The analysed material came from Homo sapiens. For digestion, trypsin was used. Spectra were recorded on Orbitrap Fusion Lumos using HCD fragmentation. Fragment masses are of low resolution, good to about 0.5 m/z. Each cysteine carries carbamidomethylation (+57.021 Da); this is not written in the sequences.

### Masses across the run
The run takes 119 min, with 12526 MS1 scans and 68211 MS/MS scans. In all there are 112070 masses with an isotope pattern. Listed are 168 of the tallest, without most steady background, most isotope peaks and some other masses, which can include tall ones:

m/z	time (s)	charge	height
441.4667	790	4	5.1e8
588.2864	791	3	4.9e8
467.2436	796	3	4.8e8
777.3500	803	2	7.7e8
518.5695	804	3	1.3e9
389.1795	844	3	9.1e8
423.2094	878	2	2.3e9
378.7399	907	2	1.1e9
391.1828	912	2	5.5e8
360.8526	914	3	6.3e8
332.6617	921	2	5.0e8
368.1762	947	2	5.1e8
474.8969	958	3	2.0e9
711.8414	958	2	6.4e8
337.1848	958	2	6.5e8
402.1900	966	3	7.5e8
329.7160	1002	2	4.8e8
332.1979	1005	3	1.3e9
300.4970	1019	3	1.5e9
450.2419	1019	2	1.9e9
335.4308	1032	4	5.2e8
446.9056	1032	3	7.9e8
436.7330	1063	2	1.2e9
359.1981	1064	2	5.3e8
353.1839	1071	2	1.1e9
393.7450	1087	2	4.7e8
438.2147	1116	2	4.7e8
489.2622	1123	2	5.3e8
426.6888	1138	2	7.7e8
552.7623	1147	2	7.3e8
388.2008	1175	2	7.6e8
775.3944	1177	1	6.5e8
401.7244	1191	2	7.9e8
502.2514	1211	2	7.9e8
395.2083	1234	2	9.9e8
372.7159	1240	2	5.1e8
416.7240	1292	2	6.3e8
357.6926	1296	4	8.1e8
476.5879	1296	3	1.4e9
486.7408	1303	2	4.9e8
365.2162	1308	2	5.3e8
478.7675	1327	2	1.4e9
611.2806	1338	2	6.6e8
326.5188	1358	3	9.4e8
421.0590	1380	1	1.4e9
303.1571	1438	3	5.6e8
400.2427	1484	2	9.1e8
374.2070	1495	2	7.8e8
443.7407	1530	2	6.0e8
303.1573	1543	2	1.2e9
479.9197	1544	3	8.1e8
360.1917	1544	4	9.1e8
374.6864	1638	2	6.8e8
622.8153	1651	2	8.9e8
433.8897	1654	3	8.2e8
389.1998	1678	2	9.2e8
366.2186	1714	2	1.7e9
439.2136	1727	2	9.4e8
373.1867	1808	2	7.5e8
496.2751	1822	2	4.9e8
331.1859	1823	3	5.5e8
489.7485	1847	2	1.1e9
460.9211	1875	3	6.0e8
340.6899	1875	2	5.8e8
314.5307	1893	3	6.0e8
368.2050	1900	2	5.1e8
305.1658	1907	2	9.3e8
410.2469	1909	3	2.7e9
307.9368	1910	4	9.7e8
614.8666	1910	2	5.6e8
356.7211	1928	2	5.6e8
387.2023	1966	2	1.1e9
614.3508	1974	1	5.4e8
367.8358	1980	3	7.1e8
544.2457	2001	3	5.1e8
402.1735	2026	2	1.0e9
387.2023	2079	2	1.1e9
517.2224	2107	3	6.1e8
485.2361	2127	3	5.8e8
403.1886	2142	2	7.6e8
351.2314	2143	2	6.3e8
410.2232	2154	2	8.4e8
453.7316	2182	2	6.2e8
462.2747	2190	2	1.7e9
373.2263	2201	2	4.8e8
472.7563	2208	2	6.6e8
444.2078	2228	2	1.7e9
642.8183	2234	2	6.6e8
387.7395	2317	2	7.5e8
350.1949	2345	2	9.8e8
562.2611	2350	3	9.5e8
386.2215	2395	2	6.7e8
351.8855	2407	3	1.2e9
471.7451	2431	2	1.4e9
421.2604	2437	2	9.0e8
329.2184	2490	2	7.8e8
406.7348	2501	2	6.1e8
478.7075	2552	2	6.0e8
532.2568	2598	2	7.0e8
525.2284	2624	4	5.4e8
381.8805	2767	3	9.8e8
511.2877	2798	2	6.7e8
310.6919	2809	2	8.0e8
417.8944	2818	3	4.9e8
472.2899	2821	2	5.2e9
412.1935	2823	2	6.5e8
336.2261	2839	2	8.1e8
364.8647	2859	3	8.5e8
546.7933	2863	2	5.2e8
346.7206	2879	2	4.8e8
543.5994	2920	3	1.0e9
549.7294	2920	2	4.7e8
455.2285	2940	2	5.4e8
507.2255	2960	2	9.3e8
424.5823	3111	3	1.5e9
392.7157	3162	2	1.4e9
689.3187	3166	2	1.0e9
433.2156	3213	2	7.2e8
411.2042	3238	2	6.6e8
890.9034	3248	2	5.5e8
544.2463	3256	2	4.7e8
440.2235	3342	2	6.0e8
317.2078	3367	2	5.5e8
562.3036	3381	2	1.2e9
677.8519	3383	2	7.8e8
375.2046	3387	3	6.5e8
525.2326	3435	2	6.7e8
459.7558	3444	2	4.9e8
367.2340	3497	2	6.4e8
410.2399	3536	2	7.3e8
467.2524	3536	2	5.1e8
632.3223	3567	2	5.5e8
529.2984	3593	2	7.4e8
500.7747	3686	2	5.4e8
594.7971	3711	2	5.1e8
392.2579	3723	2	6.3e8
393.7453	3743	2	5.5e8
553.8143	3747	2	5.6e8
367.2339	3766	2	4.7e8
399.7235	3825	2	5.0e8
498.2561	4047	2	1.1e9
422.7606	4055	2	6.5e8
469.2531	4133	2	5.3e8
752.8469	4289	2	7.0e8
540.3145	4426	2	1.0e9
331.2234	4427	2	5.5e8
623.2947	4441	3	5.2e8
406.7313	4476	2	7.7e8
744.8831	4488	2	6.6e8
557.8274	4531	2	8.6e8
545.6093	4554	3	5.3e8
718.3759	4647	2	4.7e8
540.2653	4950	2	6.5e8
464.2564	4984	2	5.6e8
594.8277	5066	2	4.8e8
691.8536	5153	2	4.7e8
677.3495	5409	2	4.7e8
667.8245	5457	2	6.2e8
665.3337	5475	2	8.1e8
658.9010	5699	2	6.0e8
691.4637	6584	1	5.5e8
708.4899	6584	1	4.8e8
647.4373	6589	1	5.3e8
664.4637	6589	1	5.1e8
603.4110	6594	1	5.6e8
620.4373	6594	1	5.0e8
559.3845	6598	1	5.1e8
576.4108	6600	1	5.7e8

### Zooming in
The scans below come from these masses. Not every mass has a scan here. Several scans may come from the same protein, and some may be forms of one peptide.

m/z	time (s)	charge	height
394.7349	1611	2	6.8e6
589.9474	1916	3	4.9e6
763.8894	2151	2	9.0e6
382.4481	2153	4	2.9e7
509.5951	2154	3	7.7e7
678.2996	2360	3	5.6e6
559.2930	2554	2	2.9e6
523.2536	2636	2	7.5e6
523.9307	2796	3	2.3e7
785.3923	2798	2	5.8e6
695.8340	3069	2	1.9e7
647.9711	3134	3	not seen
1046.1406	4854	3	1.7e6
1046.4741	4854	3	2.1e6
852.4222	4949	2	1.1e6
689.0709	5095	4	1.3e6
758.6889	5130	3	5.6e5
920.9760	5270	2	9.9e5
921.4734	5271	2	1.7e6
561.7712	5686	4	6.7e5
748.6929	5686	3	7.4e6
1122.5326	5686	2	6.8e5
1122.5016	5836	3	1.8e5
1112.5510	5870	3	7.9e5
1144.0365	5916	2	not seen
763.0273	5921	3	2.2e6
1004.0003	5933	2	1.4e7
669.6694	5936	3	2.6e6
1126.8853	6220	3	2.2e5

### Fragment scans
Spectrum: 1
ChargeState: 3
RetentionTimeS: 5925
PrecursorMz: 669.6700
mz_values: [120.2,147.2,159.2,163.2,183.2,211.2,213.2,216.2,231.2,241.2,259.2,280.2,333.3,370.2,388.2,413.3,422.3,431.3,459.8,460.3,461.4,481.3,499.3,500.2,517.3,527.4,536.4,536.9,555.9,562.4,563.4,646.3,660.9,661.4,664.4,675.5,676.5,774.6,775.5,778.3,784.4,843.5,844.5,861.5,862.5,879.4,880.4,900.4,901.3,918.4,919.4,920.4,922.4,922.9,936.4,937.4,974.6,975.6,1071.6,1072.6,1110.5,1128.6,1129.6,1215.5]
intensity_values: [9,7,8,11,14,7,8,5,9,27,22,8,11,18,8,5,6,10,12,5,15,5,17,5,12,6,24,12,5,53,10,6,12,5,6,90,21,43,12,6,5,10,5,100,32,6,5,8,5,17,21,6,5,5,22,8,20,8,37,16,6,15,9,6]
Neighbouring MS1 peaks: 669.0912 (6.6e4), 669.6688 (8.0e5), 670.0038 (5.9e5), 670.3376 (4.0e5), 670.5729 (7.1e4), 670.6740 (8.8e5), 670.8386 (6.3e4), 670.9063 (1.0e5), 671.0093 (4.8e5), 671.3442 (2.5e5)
Ions assigned: 120.2 imm(F), 147.2 y_1+, 231.2 a_2+ or y_4++, 241.2 b_2-H2O+, 259.2 b_2+, 333.3 y_3+, 370.2 b_3-H2O+, 388.2 b_3+, 431.3 y_8++ or b_7-H2O++, 461.4 y_4+, 499.3 b_4-H2O+, 500.2 b_4-H2O+ isotope, 517.3 b_4+, 527.4 y_10-H2O++, 536.4 y_10++, 555.9 y_11-H2O++, 562.4 y_5+, 563.4 y_5+ isotope, 646.3 b_5-H2O+, 664.4 b_5+, 675.5 y_6+, 676.5 y_6+ isotope, 774.6 y_7+, 775.5 y_7+ isotope, 778.3 b_6+, 843.5 y_8-H2O+, 844.5 y_8-H2O+ isotope, 861.5 y_8+, 862.5 y_8+ isotope, 879.4 b_7+, 918.4 b_8-H2O+, 919.4 b_8-NH3+, 920.4 b_8-NH3+ isotope, 936.4 b_8+, 937.4 b_8+ isotope, 974.6 y_9+, 975.6 y_9+ isotope, 1071.6 y_10+, 1072.6 y_10+ isotope, 1128.6 y_11+ or b_10-H2O+
ID: EEEEFNTGPLSVLTQSVK (confidence 0.99)

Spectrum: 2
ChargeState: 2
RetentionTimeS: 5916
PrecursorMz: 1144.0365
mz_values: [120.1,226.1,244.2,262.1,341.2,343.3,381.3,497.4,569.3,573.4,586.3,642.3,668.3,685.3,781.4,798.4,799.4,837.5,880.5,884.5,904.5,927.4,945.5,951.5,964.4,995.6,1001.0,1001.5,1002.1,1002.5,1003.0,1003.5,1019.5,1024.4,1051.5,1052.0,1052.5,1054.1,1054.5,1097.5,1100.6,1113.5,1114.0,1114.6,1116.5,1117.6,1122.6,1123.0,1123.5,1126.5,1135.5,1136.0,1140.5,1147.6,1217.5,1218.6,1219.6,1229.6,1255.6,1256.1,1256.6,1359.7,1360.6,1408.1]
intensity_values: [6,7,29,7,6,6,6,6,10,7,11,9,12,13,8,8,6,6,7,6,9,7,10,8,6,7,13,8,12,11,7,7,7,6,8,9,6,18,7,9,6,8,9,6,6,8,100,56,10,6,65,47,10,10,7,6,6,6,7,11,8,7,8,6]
Ions assigned: 226.1 y_2-H2O+, 244.2 y_2+, 341.2 b_2+, 343.3 y_3+, 569.3 b_4-NH3+, 573.4 y_5+, 586.3 b_4+, 668.3 b_5-NH3+, 685.3 b_5+, 781.4 b_6-NH3+, 798.4 b_6+, 927.4 b_7+, 1001.5 y_8-H2O+, 1002.5 y_8-NH3+, 1019.5 y_8+, 1024.4 b_8-NH3+, 1054.1 y_17++, 1122.6 b_9-H2O+, 1135.5 parent-H2O++, 1140.5 b_9+, 1147.6 y_9+, 1229.6 y_10-NH3+, 1360.6 y_11+
ID: (carb)-HCNMVLENVKEMWTEVPK (confidence 0.85)

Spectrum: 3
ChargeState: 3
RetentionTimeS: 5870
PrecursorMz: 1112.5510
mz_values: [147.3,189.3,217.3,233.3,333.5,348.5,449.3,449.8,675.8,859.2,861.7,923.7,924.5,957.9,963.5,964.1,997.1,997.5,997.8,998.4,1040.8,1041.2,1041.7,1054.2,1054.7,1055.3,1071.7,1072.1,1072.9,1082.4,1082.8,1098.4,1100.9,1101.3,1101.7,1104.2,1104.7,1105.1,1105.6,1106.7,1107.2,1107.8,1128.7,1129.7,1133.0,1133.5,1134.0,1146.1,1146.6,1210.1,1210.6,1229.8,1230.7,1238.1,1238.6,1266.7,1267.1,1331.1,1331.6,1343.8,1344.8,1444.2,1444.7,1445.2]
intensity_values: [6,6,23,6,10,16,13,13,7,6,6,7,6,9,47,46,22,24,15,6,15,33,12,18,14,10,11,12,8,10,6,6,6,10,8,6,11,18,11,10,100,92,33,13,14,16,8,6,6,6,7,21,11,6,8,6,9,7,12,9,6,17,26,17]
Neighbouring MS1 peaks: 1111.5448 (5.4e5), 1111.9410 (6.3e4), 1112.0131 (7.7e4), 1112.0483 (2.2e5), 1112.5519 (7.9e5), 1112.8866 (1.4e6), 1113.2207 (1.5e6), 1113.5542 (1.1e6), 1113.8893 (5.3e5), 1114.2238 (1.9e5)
Against scan 1, this peptide measures about 1328.64 Da heavier. The peaks in common include that scan's y_1+, y_3+, y_8+ and y_10+.
Ions assigned: 147.3 y_1+, 189.3 a_2+, 217.3 b_2+, 333.5 y_3+, 348.5 b_3+, 449.3 b_4+, 859.2 b_14++, 861.7 y_8+, 923.7 b_15++, 963.5 y_25+++, 997.1 b_16++ or y_26+++, 1040.8 y_27+++, 1054.2 b_17++, 1071.7 y_10+, 1082.4 y_19++, 1104.7 b_18++, 1128.7 y_11+, 1129.7 y_11+ isotope, 1133.5 b_19++, 1146.1 y_20++, 1210.1 y_21++, 1229.8 y_12+, 1230.7 y_12+ isotope, 1238.1 b_21++, 1267.1 y_22++, 1343.8 y_13+, 1344.8 y_13+ isotope, 1444.7 y_25++
ID: SEMTPEELQKREEEEFNTGPLSVLTQSVK (confidence 0.99)

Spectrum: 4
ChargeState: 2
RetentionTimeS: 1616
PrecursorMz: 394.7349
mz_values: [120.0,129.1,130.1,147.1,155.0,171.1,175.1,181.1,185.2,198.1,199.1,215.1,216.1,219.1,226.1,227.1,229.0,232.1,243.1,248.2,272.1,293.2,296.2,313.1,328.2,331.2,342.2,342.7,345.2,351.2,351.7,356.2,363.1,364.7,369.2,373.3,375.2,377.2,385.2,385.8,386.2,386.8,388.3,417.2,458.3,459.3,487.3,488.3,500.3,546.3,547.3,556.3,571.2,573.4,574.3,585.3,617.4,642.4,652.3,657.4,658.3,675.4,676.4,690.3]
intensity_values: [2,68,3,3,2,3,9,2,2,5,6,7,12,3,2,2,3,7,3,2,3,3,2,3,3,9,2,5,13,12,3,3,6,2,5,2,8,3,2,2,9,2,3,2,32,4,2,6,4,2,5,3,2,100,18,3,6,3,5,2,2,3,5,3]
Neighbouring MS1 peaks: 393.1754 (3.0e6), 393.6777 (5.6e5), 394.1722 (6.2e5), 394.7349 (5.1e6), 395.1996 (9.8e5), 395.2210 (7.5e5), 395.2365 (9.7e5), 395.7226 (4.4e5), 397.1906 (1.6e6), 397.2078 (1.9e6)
Ions assigned: 175.1 y_1+, 198.1 b_2-H2O+, 199.1 b_2-NH3+, 215.1 y_2-NH3+, 216.1 b_2+, 232.1 y_2+, 313.1 b_3-H2O+, 328.2 y_3-NH3+, 331.2 b_3+, 345.2 y_3+, 351.2 y_6++, 458.3 y_4+, 459.3 y_4+ isotope, 556.3 y_5-NH3+, 573.4 y_5+, 574.3 y_5+ isotope
ID: SKDLLGR (confidence 0.90)

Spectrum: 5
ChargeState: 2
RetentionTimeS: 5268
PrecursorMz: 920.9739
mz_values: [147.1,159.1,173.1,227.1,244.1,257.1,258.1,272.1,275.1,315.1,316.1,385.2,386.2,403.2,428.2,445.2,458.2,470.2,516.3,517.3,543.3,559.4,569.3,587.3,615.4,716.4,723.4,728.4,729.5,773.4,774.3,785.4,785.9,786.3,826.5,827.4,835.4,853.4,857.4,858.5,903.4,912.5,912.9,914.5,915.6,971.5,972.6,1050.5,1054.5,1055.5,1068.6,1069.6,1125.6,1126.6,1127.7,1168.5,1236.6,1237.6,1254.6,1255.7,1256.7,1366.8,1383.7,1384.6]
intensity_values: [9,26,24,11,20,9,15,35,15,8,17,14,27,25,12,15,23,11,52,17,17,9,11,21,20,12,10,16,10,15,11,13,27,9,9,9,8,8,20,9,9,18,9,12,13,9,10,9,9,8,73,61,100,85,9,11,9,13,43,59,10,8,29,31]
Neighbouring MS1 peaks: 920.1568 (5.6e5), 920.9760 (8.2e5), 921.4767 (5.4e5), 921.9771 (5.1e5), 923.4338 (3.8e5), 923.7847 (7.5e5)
Ions assigned: 147.1 y_1+, 159.1 imm(W), 173.1 b_2+, 244.1 a_3+, 257.1 y_2-H2O+, 258.1 y_2-NH3+, 272.1 b_3+, 275.1 y_2+, 385.2 y_3-H2O+, 386.2 y_3-NH3+, 403.2 y_3+, 458.2 b_4+, 516.3 y_4+, 517.3 y_4+ isotope, 559.4 a_5+, 569.3 b_5-H2O+, 587.3 b_5+, 615.4 y_5+, 716.4 b_6+, 728.4 y_6+, 773.4 b_7+, 785.4 y_14++, 857.4 y_7+, 858.5 y_7+ isotope, 914.5 y_8+, 971.5 y_9+, 1068.6 y_10+, 1069.6 y_10+ isotope, 1125.6 y_11+, 1126.6 y_11+ isotope, 1237.6 y_12-NH3+, 1254.6 y_12+, 1383.7 y_13+, 1384.6 y_13+ isotope
ID: TAVWEEGPGGELVIQQK (confidence 0.99)

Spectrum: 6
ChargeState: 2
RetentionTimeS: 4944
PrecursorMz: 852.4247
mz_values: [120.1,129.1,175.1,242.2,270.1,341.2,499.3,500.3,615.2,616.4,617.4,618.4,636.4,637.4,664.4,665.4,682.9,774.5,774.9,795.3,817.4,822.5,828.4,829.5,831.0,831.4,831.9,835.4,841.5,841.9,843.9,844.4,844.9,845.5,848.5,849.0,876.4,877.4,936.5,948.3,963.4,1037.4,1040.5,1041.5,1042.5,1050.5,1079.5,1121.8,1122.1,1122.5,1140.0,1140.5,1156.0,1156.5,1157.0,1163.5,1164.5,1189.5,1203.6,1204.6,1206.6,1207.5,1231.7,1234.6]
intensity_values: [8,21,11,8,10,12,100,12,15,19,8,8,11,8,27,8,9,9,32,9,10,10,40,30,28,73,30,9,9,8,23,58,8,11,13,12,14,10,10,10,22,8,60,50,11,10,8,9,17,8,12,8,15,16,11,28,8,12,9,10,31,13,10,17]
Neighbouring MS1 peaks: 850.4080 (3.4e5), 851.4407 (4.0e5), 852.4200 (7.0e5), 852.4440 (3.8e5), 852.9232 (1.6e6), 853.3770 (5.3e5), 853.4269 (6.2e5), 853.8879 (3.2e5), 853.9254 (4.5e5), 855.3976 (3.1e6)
Ions assigned: 129.1 a_1+, 175.1 y_1+, 242.2 a_2+, 270.1 b_2+, 341.2 b_3+, 499.3 a_5+, 616.4 y_5+, 617.4 y_5+ isotope, 636.4 a_6+, 664.4 b_6+, 665.4 b_6+ isotope, 774.5 y_14++, 828.4 y_7+, 844.4 parent-NH3++, 876.4 b_8+, 877.4 b_8+ isotope, 1040.5 y_9+, 1041.5 y_9+ isotope, 1234.6 y_11+
ID: (carb)-LLAEGHPDPDAELQR (confidence 0.80)

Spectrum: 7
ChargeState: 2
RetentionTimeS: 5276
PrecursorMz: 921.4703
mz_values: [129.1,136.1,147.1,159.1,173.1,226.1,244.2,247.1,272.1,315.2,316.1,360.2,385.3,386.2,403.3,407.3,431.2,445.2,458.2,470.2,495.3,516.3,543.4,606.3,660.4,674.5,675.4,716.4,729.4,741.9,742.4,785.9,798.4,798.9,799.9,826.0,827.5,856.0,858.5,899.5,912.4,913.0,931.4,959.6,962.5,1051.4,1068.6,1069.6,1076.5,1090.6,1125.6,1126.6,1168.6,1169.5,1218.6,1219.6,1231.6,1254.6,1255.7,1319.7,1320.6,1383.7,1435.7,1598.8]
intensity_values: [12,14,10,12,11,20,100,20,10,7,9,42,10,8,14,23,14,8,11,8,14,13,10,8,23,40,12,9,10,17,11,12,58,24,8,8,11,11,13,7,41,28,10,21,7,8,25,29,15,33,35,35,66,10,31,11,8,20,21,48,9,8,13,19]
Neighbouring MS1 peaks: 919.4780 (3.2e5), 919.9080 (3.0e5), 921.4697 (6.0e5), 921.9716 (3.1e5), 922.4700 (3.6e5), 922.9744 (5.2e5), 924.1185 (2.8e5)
Ions assigned: -
ID: no confident match

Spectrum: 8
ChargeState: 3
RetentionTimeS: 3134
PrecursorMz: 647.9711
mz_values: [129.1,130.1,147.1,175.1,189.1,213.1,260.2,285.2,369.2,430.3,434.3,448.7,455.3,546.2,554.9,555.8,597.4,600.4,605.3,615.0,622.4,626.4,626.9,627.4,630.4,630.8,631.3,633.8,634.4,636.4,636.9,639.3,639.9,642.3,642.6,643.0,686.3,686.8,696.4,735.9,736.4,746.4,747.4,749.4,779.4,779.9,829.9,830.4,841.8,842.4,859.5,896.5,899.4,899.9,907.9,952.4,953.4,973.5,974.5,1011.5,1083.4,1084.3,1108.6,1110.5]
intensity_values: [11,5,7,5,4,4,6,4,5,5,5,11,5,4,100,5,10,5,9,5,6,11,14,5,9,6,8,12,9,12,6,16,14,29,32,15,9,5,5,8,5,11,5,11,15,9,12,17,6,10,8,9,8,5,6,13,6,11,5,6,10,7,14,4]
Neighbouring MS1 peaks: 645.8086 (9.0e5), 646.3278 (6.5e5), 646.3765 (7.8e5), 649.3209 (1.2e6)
Ions assigned: 129.1 y_1-H2O+, 147.1 y_1+, 260.2 y_2+, 430.3 y_7++, 642.3 parent-H2O+++, 746.4 y_6+, 747.4 y_6+ isotope, 841.8 b_14++, 859.5 y_7+, 899.4 y_15++, 952.4 b_8+, 953.4 b_8+ isotope, 973.5 y_8-NH3+, 974.5 y_8-NH3+ isotope, 1083.4 b_9+, 1084.3 b_9+ isotope
ID: (carb)-TYDRDNSGMIDKNELK (confidence 0.35)

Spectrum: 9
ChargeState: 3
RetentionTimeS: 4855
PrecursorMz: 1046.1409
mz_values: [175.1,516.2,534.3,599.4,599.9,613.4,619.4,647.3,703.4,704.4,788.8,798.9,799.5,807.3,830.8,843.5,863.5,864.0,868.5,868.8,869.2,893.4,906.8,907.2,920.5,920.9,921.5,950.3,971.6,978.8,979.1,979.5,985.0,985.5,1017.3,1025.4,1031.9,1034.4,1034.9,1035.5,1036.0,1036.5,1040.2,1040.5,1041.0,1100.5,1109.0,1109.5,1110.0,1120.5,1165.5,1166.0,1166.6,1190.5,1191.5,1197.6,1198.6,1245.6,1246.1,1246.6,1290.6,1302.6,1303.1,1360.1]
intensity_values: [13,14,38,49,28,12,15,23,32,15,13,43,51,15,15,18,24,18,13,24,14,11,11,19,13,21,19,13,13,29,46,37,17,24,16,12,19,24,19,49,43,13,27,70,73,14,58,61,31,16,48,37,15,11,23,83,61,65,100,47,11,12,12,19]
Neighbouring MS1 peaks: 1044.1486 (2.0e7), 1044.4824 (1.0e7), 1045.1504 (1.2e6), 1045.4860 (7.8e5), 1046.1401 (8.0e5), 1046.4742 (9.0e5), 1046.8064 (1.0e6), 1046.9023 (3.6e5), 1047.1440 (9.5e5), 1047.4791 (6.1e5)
Ions assigned: 175.1 y_1+, 516.2 b_5-H2O+, 534.3 b_5+, 599.4 y_9++, 613.4 y_4+, 647.3 b_6+, 798.9 y_13++, 807.3 b_7+, 830.8 y_20+++, 843.5 y_6+, 863.5 y_14++, 920.5 b_8+, 920.9 y_15++, 971.6 y_7+, 979.1 y_24+++, 985.5 y_16++, 1017.3 y_25+++, 1035.5 y_17++, 1040.5 parent-H2O+++, 1100.5 y_8+, 1109.5 y_18++, 1165.5 y_19++, 1197.6 y_9+, 1198.6 y_9+ isotope, 1245.6 y_20++, 1302.6 y_21++, 1360.1 y_22++
ID: SDSEDICLFTKDEPNSTPEKTEQFYR (confidence 0.99)

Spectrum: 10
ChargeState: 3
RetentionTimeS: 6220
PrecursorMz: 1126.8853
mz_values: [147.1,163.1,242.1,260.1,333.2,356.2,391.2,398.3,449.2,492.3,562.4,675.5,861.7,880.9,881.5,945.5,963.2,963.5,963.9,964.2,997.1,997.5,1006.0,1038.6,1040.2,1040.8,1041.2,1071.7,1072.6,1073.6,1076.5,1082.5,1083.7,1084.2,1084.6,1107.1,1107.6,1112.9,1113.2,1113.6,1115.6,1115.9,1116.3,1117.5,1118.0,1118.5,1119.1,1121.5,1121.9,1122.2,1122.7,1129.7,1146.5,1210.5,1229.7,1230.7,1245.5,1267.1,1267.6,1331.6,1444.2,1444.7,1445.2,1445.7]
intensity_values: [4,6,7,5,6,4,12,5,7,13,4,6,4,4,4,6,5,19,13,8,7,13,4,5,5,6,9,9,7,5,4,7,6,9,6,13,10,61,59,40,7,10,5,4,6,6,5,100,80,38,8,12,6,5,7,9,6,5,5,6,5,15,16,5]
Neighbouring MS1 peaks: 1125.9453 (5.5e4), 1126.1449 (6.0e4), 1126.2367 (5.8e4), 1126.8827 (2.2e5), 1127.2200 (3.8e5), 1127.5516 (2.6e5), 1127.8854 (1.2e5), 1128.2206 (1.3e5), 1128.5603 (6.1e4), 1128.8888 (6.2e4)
Against scan 3, this peptide measures about 43.00 Da heavier. Recurring here: scan 3's y_1+, y_3+, y_8+, y_10+, y_12+ and y_25+++. Shifted by that mass: scan 3's b_2+ to 260.1, b_3+ to 391.2, b_4+ to 492.3.
Ions assigned: 147.1 y_1+, 242.1 b_2-H2O+, 260.1 b_2+, 333.2 y_3+, 391.2 b_3+, 492.3 b_4+, 562.4 y_5+, 675.5 y_6+, 861.7 y_8+, 963.5 y_25+++, 1071.7 y_10+, 1072.6 y_10+ isotope, 1229.7 y_12+, 1331.6 y_23++, 1444.2 y_25++
ID: (carb)-SEMTPEELQKREEEEFNTGPLSVLTQSVK (confidence 0.85)

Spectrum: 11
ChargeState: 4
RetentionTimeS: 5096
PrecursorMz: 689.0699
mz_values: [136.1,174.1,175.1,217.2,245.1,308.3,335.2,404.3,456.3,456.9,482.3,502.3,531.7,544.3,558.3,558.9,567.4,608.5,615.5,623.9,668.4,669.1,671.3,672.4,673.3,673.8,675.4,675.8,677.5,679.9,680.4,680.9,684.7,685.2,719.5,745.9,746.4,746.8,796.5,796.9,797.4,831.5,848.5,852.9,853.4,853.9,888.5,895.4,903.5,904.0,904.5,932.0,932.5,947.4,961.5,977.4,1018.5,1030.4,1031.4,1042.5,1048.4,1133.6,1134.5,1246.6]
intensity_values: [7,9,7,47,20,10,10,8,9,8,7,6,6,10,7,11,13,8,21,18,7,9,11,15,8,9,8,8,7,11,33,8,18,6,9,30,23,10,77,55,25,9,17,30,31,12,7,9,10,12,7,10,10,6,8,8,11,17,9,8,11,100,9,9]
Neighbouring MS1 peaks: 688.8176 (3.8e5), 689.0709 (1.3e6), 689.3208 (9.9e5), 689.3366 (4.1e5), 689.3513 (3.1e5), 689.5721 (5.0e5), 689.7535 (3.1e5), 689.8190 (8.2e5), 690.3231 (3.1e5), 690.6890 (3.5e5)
Ions assigned: -
ID: none found

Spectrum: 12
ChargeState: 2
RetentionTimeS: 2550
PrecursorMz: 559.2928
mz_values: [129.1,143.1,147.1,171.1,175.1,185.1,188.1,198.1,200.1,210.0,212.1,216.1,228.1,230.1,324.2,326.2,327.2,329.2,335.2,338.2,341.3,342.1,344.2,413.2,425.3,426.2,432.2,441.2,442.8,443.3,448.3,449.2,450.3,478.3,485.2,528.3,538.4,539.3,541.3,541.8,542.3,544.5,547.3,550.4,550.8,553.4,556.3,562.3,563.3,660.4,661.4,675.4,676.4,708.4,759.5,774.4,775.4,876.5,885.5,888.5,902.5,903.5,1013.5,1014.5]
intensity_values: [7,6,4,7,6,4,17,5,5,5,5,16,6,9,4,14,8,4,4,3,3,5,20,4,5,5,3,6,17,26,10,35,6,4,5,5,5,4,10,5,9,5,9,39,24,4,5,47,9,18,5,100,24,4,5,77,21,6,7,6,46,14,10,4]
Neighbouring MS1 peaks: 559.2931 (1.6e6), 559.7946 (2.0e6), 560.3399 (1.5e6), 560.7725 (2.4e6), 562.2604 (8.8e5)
Ions assigned: 175.1 y_1+, 188.1 a_2+, 198.1 b_2-H2O+, 216.1 b_2+, 326.2 b_3-H2O+, 335.2 y_2+, 338.2 y_5++, 344.2 b_3+, 425.3 b_4-H2O+, 432.2 y_3-NH3+, 443.3 b_4+, 449.2 y_3+, 450.3 y_3+ isotope, 528.3 a_5+, 538.4 b_5-H2O+, 550.4 parent-H2O++, 556.3 b_5+, 562.3 y_4+, 563.3 y_4+ isotope, 675.4 y_5+, 676.4 y_5+ isotope, 774.4 y_6+, 775.4 y_6+ isotope, 885.5 y_7-NH3+, 902.5 y_7+, 903.5 y_7+ isotope
ID: NTQVLINCR (confidence 0.99)

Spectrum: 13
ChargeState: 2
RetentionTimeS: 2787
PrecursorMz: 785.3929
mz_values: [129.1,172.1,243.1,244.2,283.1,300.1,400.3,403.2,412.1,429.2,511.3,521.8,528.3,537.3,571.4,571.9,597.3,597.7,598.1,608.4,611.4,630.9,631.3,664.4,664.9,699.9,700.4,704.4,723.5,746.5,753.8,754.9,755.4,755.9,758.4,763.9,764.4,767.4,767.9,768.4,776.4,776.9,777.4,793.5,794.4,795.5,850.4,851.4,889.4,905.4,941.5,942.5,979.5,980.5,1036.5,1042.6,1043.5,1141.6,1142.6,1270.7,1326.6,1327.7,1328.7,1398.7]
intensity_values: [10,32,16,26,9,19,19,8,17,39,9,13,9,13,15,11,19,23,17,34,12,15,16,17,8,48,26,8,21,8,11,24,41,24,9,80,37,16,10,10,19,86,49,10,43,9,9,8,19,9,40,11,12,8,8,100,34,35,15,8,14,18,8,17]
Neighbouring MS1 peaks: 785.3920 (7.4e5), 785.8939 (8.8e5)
Ions assigned: 129.1 y_1-H2O+, 172.1 b_1+, 243.1 b_2+, 244.2 y_2+, 283.1 b_3-NH3+, 300.1 b_3+, 400.3 y_3+, 412.1 b_4-NH3+, 429.2 b_4+, 511.3 b_5-NH3+, 521.8 y_9++, 528.3 b_5+, 537.3 y_4+, 571.4 y_10++, 608.4 y_5+, 611.4 b_6-H2O+, 664.4 y_12++, 699.9 y_13++, 723.5 y_6+, 758.4 b_7-H2O+, 776.9 parent-H2O++, 794.4 y_7+, 795.5 y_7+ isotope, 941.5 y_8+, 942.5 y_8+ isotope, 1042.6 y_9+, 1043.5 y_9+ isotope, 1141.6 y_10+, 1142.6 y_10+ isotope, 1270.7 y_11+, 1326.6 b_12+, 1327.7 y_12+, 1328.7 y_12+ isotope, 1398.7 y_13+
ID: (carb)-QAGEVTFADAHRPK (confidence 0.90)

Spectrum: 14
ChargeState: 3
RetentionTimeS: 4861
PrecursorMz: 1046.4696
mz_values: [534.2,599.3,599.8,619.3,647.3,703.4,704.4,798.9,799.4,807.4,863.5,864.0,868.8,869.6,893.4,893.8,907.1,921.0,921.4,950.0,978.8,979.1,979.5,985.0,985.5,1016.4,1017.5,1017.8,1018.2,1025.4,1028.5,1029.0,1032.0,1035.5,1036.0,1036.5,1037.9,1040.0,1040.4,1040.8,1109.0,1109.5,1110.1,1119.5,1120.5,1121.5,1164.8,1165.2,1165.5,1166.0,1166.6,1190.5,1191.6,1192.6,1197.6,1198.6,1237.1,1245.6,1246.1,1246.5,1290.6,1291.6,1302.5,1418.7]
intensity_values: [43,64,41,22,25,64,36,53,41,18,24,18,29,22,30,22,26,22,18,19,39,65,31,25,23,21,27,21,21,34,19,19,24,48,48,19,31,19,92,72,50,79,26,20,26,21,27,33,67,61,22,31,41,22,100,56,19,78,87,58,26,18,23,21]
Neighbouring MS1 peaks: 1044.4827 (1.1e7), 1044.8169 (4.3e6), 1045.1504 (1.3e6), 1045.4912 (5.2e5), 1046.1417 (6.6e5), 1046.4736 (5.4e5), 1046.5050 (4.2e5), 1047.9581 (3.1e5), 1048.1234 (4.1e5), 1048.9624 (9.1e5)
Ions assigned: 534.2 b_5+, 599.3 y_9++, 619.3 a_6+, 647.3 b_6+, 799.4 y_13++, 807.4 b_7+, 864.0 y_14++, 921.4 y_15++, 979.1 y_24+++, 985.5 y_16++, 1017.8 y_25+++, 1036.0 y_17++, 1040.4 parent-H2O+++, 1109.5 y_18++, 1166.0 y_19++, 1197.6 y_9+, 1246.1 y_20++, 1302.5 y_21++
ID: SDSEDICLFTKDEPN(deam)STPEKTEQFYR (confidence 0.45); SDSEDICLFTKDEPNSTPEKTEQ(deam)FYR (confidence 0.20)
The site of the modification is ambiguous.

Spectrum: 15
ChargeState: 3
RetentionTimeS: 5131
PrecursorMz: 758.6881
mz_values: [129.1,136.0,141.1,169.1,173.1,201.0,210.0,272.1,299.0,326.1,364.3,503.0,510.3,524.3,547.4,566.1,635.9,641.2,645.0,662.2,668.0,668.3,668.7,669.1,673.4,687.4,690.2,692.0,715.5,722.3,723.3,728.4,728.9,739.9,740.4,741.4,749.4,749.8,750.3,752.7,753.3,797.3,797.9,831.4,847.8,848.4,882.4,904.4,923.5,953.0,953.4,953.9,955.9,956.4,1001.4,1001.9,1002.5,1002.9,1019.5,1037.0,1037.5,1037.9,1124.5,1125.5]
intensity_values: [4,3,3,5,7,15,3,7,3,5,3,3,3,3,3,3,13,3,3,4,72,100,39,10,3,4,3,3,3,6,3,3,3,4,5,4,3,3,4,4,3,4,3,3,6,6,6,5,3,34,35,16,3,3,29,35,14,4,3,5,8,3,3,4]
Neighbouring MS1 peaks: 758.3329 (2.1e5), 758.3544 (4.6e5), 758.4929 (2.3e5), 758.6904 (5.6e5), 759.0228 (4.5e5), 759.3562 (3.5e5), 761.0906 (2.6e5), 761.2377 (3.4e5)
Ions assigned: 173.1 a_2+, 201.0 b_2+, 272.1 b_3+, 635.9 y_16+++, 668.3 y_17+++, 690.2 y_11++, 722.3 y_6+, 723.3 y_6+ isotope, 739.9 y_12++, 797.3 y_13++, 847.8 y_14++, 882.4 y_7+, 904.4 y_15++, 953.4 y_16++, 1001.9 y_17++, 1019.5 y_8+, 1037.0 y_18++
ID: AEAPPLTDVLCSHCGQSFQR via the M+1 peak (confidence 0.99)

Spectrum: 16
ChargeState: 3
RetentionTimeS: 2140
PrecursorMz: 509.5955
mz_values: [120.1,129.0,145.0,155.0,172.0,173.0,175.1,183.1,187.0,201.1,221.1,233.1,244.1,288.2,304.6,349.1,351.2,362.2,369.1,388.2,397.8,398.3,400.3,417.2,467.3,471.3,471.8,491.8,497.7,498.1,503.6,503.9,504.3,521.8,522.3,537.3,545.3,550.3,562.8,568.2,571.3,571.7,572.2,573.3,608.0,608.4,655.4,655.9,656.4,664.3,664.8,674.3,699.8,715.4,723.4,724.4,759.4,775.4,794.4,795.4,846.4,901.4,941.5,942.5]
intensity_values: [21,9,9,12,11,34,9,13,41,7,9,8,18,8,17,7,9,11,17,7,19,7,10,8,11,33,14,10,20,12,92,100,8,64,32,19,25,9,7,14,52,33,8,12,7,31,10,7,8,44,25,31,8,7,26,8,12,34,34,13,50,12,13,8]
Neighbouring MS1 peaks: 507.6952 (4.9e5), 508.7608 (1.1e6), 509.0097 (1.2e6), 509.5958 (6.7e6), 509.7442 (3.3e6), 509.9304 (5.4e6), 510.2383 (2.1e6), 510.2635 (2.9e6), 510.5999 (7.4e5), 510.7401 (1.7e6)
Compared with scan 13, this peptide measures about 43.01 Da lighter. Shared peaks include that scan's y_5+, y_6+, y_7+, y_8+, y_9++, y_10++, y_12++ and y_13++.
Ions assigned: 120.1 imm(F), 129.0 y_1-H2O+ or b_3++, 172.0 a_2+, 183.1 b_2-NH3+, 201.1 y_3++, 244.1 y_2+, 304.6 y_5++, 362.2 y_6++, 369.1 b_4-NH3+, 397.8 y_7++, 400.3 y_3+, 467.3 b_5-H2O+ or y_13+++, 471.3 y_8++, 503.9 parent-H2O+++, 521.8 y_9++, 537.3 y_4+, 568.2 b_6-H2O+, 571.3 y_10++, 608.4 y_5+, 655.4 y_12-H2O++, 664.3 y_12++, 699.8 y_13++, 715.4 b_7-H2O+, 723.4 y_6+, 724.4 y_6+ isotope, 794.4 y_7+, 795.4 y_7+ isotope, 901.4 b_9-H2O+, 941.5 y_8+, 942.5 y_8+ isotope
ID: QAGEVTFADAHRPK (confidence 0.99)

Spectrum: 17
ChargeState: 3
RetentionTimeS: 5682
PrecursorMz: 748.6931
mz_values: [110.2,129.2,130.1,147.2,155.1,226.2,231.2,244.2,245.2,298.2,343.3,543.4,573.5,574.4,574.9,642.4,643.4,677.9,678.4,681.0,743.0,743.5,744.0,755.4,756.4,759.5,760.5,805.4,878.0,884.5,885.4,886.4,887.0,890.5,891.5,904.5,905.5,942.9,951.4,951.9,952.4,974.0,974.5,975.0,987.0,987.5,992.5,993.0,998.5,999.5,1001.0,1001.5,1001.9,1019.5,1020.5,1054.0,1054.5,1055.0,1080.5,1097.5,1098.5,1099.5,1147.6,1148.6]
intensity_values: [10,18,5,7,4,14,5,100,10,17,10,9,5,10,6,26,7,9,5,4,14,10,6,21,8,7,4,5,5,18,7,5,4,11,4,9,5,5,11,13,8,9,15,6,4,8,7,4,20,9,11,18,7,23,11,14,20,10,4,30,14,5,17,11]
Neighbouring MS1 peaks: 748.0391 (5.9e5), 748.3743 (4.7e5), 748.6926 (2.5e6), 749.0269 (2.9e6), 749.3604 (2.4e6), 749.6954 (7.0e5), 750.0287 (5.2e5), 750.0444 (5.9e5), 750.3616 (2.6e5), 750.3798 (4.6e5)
Against scan 2, the neutral mass is about 43.00 Da lighter. Shared peaks include scan 2's y_2+, y_3+, y_5+, y_8+, y_9+ and y_17++. Moved by the same mass: that scan's b_2+ to 298.2, b_4+ to 543.4, b_5+ to 642.4, b_6+ to 755.4, b_7+ to 884.5.
Ions assigned: 110.2 imm(H), 129.2 y_1-H2O+, 147.2 y_1+, 226.2 y_2-H2O+, 244.2 y_2+, 298.2 b_2+, 343.3 y_3+, 543.4 b_4+, 573.5 y_5+, 574.4 y_9++, 642.4 b_5+, 643.4 b_5+ isotope, 677.9 b_11++, 681.0 y_11++, 743.0 parent-H2O+++, 743.5 b_12++, 755.4 b_6+, 756.4 b_6+ isotope, 759.5 y_6+, 760.5 y_6+ isotope, 878.0 b_14-H2O++, 884.5 b_7+, 885.4 b_7+ isotope, 887.0 b_14++, 890.5 y_7+, 891.5 y_7+ isotope, 951.4 b_15++, 974.0 y_16++, 998.5 b_8+, 999.5 b_8+ isotope, 1001.0 b_16++, 1019.5 y_8+, 1020.5 y_8+ isotope, 1054.5 y_17++, 1097.5 b_9+, 1098.5 b_9+ isotope, 1147.6 y_9+, 1148.6 y_9+ isotope
ID: HCNMVLENVKEMWTEVPK (confidence 0.99)

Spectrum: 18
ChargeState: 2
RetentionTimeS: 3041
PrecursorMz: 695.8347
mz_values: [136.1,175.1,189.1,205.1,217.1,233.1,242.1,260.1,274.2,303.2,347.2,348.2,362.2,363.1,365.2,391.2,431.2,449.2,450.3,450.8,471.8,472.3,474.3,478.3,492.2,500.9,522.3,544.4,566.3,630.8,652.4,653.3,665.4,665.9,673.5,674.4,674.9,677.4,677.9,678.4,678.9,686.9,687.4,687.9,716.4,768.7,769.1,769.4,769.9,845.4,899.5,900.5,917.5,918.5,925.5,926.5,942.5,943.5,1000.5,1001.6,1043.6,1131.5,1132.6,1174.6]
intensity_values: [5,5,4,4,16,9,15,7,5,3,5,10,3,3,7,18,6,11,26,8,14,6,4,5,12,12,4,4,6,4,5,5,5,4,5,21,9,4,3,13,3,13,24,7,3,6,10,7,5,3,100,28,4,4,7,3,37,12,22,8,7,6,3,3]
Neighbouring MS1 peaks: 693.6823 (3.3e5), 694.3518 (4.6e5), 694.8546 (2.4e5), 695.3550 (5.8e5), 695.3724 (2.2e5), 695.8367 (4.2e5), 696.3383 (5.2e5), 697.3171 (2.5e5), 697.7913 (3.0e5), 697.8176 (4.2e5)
Against scan 10, the neutral mass is about 1987.98 Da lighter. Shared peaks include scan 10's b_2+, b_3+ and b_4+. Moved by the same mass, divided by the ion's charge: scan 10's y_25++ to 450.3 (y_7++ here).
Ions assigned: 175.1 y_1+, 242.1 b_2-H2O+, 260.1 b_2+, 303.2 y_2+, 391.2 b_3+, 431.2 y_3+, 450.3 y_7++, 474.3 b_4-H2O+, 492.2 b_4+, 500.9 y_8++, 544.4 y_4+, 566.3 y_9++, 630.8 y_10++, 673.5 y_5+, 686.9 parent-H2O++, 899.5 y_7+, 900.5 y_7+ isotope, 942.5 b_8-H2O+, 943.5 b_8-H2O+ isotope, 1000.5 y_8+, 1001.6 y_8+ isotope, 1131.5 y_9+, 1132.6 y_9+ isotope
ID: (carb)-SEMTPEELQKR (confidence 0.90)

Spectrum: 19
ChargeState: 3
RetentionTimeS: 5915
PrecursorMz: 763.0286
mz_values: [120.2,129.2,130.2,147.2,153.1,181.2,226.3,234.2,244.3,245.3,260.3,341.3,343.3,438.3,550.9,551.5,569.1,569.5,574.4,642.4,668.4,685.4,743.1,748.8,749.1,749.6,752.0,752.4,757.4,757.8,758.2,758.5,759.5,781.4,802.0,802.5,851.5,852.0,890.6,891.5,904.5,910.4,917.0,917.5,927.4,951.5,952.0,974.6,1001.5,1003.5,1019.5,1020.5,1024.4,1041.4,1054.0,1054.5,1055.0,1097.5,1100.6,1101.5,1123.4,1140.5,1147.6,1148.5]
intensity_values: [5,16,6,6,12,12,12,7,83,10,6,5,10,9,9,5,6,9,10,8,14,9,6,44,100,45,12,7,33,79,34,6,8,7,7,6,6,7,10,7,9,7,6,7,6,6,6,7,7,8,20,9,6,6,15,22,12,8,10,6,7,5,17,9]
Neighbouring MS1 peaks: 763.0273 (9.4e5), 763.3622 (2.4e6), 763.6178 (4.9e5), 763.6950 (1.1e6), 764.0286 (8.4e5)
Same neutral mass as scan 2, at another charge and at about the same time. Shared peaks include that scan's b_5+, b_7+, b_9+, y_2+, y_3+, y_8+, y_9+ and y_17++.
Ions assigned: 129.2 y_1-H2O+, 147.2 y_1+, 153.1 a_1+, 181.2 b_1+, 226.3 y_2-H2O+, 244.3 y_2+, 341.3 b_2+, 343.3 y_3+, 438.3 b_3-NH3+, 574.4 y_9++, 668.4 b_5-NH3+, 685.4 b_5+, 757.4 parent-H2O+++, 759.5 y_6+, 781.4 b_6-NH3+, 802.0 y_13++, 851.5 y_14++, 890.6 y_7+, 891.5 y_7+ isotope, 910.4 b_7-NH3+, 917.0 y_15++, 927.4 b_7+, 1001.5 y_8-H2O+, 1019.5 y_8+, 1020.5 y_8+ isotope, 1024.4 b_8-NH3+, 1041.4 b_8+, 1054.0 y_17++, 1140.5 b_9+, 1147.6 y_9+, 1148.5 y_9+ isotope
ID: (carb)-HCNMVLENVKEMWTEVPK (confidence 0.80)

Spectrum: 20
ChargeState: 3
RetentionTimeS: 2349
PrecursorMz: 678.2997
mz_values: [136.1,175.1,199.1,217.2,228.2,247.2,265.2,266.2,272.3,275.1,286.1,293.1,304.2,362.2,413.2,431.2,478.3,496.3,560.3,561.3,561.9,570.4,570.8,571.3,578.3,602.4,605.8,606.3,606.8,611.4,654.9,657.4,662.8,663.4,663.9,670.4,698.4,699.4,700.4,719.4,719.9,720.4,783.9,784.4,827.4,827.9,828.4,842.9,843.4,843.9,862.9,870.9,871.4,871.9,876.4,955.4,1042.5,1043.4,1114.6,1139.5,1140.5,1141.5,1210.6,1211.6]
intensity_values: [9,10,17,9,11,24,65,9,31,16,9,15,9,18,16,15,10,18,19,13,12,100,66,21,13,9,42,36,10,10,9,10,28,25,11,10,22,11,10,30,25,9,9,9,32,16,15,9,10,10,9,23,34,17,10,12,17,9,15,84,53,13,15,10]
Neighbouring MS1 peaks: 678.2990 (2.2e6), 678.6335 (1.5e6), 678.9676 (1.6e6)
Ions assigned: 136.1 imm(Y), 175.1 y_1+, 265.2 a_2+, 272.3 y_2+, 275.1 b_2-H2O+, 293.1 b_2+, 362.2 b_3-H2O+, 478.3 y_4-H2O+ or y_8++, 496.3 y_4+, 570.4 y_10++, 578.3 b_5-H2O+, 605.8 y_11++, 611.4 y_5+, 662.8 y_12++, 698.4 y_6+, 699.4 y_6+ isotope, 719.4 y_13++, 783.9 y_14++, 827.4 y_7+, 871.4 y_16++, 876.4 b_8-H2O+, 955.4 y_8+, 1042.5 y_9+, 1043.4 y_9+ isotope, 1139.5 y_10+, 1140.5 y_10+ isotope, 1210.6 y_11+, 1211.6 y_11+ isotope
ID: EYSSELNAPSQESDSHPR (confidence 0.99)

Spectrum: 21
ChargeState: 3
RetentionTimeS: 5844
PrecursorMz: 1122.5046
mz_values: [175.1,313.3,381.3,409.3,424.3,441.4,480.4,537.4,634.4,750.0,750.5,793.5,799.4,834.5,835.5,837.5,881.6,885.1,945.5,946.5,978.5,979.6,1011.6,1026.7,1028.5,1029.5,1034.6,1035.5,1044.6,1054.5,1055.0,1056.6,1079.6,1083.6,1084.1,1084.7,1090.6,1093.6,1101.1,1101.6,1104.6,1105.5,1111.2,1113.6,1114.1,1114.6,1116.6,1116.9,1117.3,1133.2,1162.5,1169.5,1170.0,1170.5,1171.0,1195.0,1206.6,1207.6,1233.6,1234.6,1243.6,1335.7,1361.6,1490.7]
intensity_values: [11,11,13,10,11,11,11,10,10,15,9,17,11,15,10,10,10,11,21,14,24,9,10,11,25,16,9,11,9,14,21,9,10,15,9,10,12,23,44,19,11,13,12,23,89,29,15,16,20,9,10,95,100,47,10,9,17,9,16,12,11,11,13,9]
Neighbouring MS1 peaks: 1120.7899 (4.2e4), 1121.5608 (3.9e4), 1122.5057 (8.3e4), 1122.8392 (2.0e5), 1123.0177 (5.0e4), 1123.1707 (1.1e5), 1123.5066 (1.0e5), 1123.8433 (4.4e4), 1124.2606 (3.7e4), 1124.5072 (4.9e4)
Ions assigned: 175.1 y_1+, 409.3 b_4+, 750.0 y_12++, 793.5 y_6+, 799.4 y_13++, 885.1 b_16++, 978.5 y_8+, 979.6 y_8+ isotope, 1028.5 b_9+, 1029.5 b_9+ isotope, 1035.5 y_26+++, 1093.6 y_9+, 1116.6 parent-H2O+++, 1170.0 y_20++, 1206.6 y_10+, 1207.6 y_10+ isotope, 1335.7 y_11+
ID: GFGFVEFEDPRDADDAVYELDGKELCSER (confidence 0.90)

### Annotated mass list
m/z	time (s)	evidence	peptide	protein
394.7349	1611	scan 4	SKDLLGR	-
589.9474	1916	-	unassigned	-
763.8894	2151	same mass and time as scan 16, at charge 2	QAGEVTFADAHRPK	SRSF5
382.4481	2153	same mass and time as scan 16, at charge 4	QAGEVTFADAHRPK	SRSF5
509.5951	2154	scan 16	QAGEVTFADAHRPK	SRSF5
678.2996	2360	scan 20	EYSSELNAPSQESDSHPR	RBM25
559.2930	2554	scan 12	NTQVLINCR	SNRPD2
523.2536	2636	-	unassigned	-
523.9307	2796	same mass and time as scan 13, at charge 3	(carb)-QAGEVTFADAHRPK	SRSF5
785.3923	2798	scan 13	(carb)-QAGEVTFADAHRPK	SRSF5
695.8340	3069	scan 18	(carb)-SEMTPEELQKR	SNRPD2
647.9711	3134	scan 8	(carb)-TYDRDNSGMIDKNELK (only a guess)	PDCD6, if the peptide is right
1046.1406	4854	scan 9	SDSEDICLFTKDEPNSTPEKTEQFYR	RSL1D1
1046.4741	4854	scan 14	SDSEDICLFTKDEPN(deam)STPEKTEQFYR (only a guess)	RSL1D1, if the peptide is right
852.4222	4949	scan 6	(carb)-LLAEGHPDPDAELQR (uncertain)	RBM25, if the peptide is right
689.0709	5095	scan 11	unassigned	-
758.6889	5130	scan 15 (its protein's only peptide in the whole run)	AEAPPLTDVLCSHCGQSFQR via the M+1 peak	ZSCAN10 (rests on one peptide)
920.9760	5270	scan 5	TAVWEEGPGGELVIQQK	ERAL1
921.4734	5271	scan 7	unassigned	-
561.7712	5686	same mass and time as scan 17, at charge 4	HCNMVLENVKEMWTEVPK	SNRPD2
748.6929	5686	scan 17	HCNMVLENVKEMWTEVPK	SNRPD2
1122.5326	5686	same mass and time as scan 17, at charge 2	HCNMVLENVKEMWTEVPK	SNRPD2
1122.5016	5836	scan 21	GFGFVEFEDPRDADDAVYELDGKELCSER	SRSF5
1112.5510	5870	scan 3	SEMTPEELQKREEEEFNTGPLSVLTQSVK	SNRPD2
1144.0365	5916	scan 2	(carb)-HCNMVLENVKEMWTEVPK	SNRPD2
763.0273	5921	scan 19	(carb)-HCNMVLENVKEMWTEVPK (uncertain)	SNRPD2, if the peptide is right
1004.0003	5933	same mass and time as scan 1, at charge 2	EEEEFNTGPLSVLTQSVK	SNRPD2
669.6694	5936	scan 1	EEEEFNTGPLSVLTQSVK	SNRPD2
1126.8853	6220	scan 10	(carb)-SEMTPEELQKREEEEFNTGPLSVLTQSVK	SNRPD2

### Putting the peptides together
- Scans 1, 2, 3, 10, 12, 17 and 18: 5 peptides of Small nuclear ribonucleoprotein Sm D2 (SNRPD2, P62316). These scans cover residues 9-37, 39-47 and 62-79 of its 118 residues. Scan 19 may belong here too.
- Scans 13, 16 and 21: 2 peptides of Serine/arginine-rich splicing factor 5 (SRSF5, Q13243). These scans cover residues 38-66 and 130-143 of its 272 residues.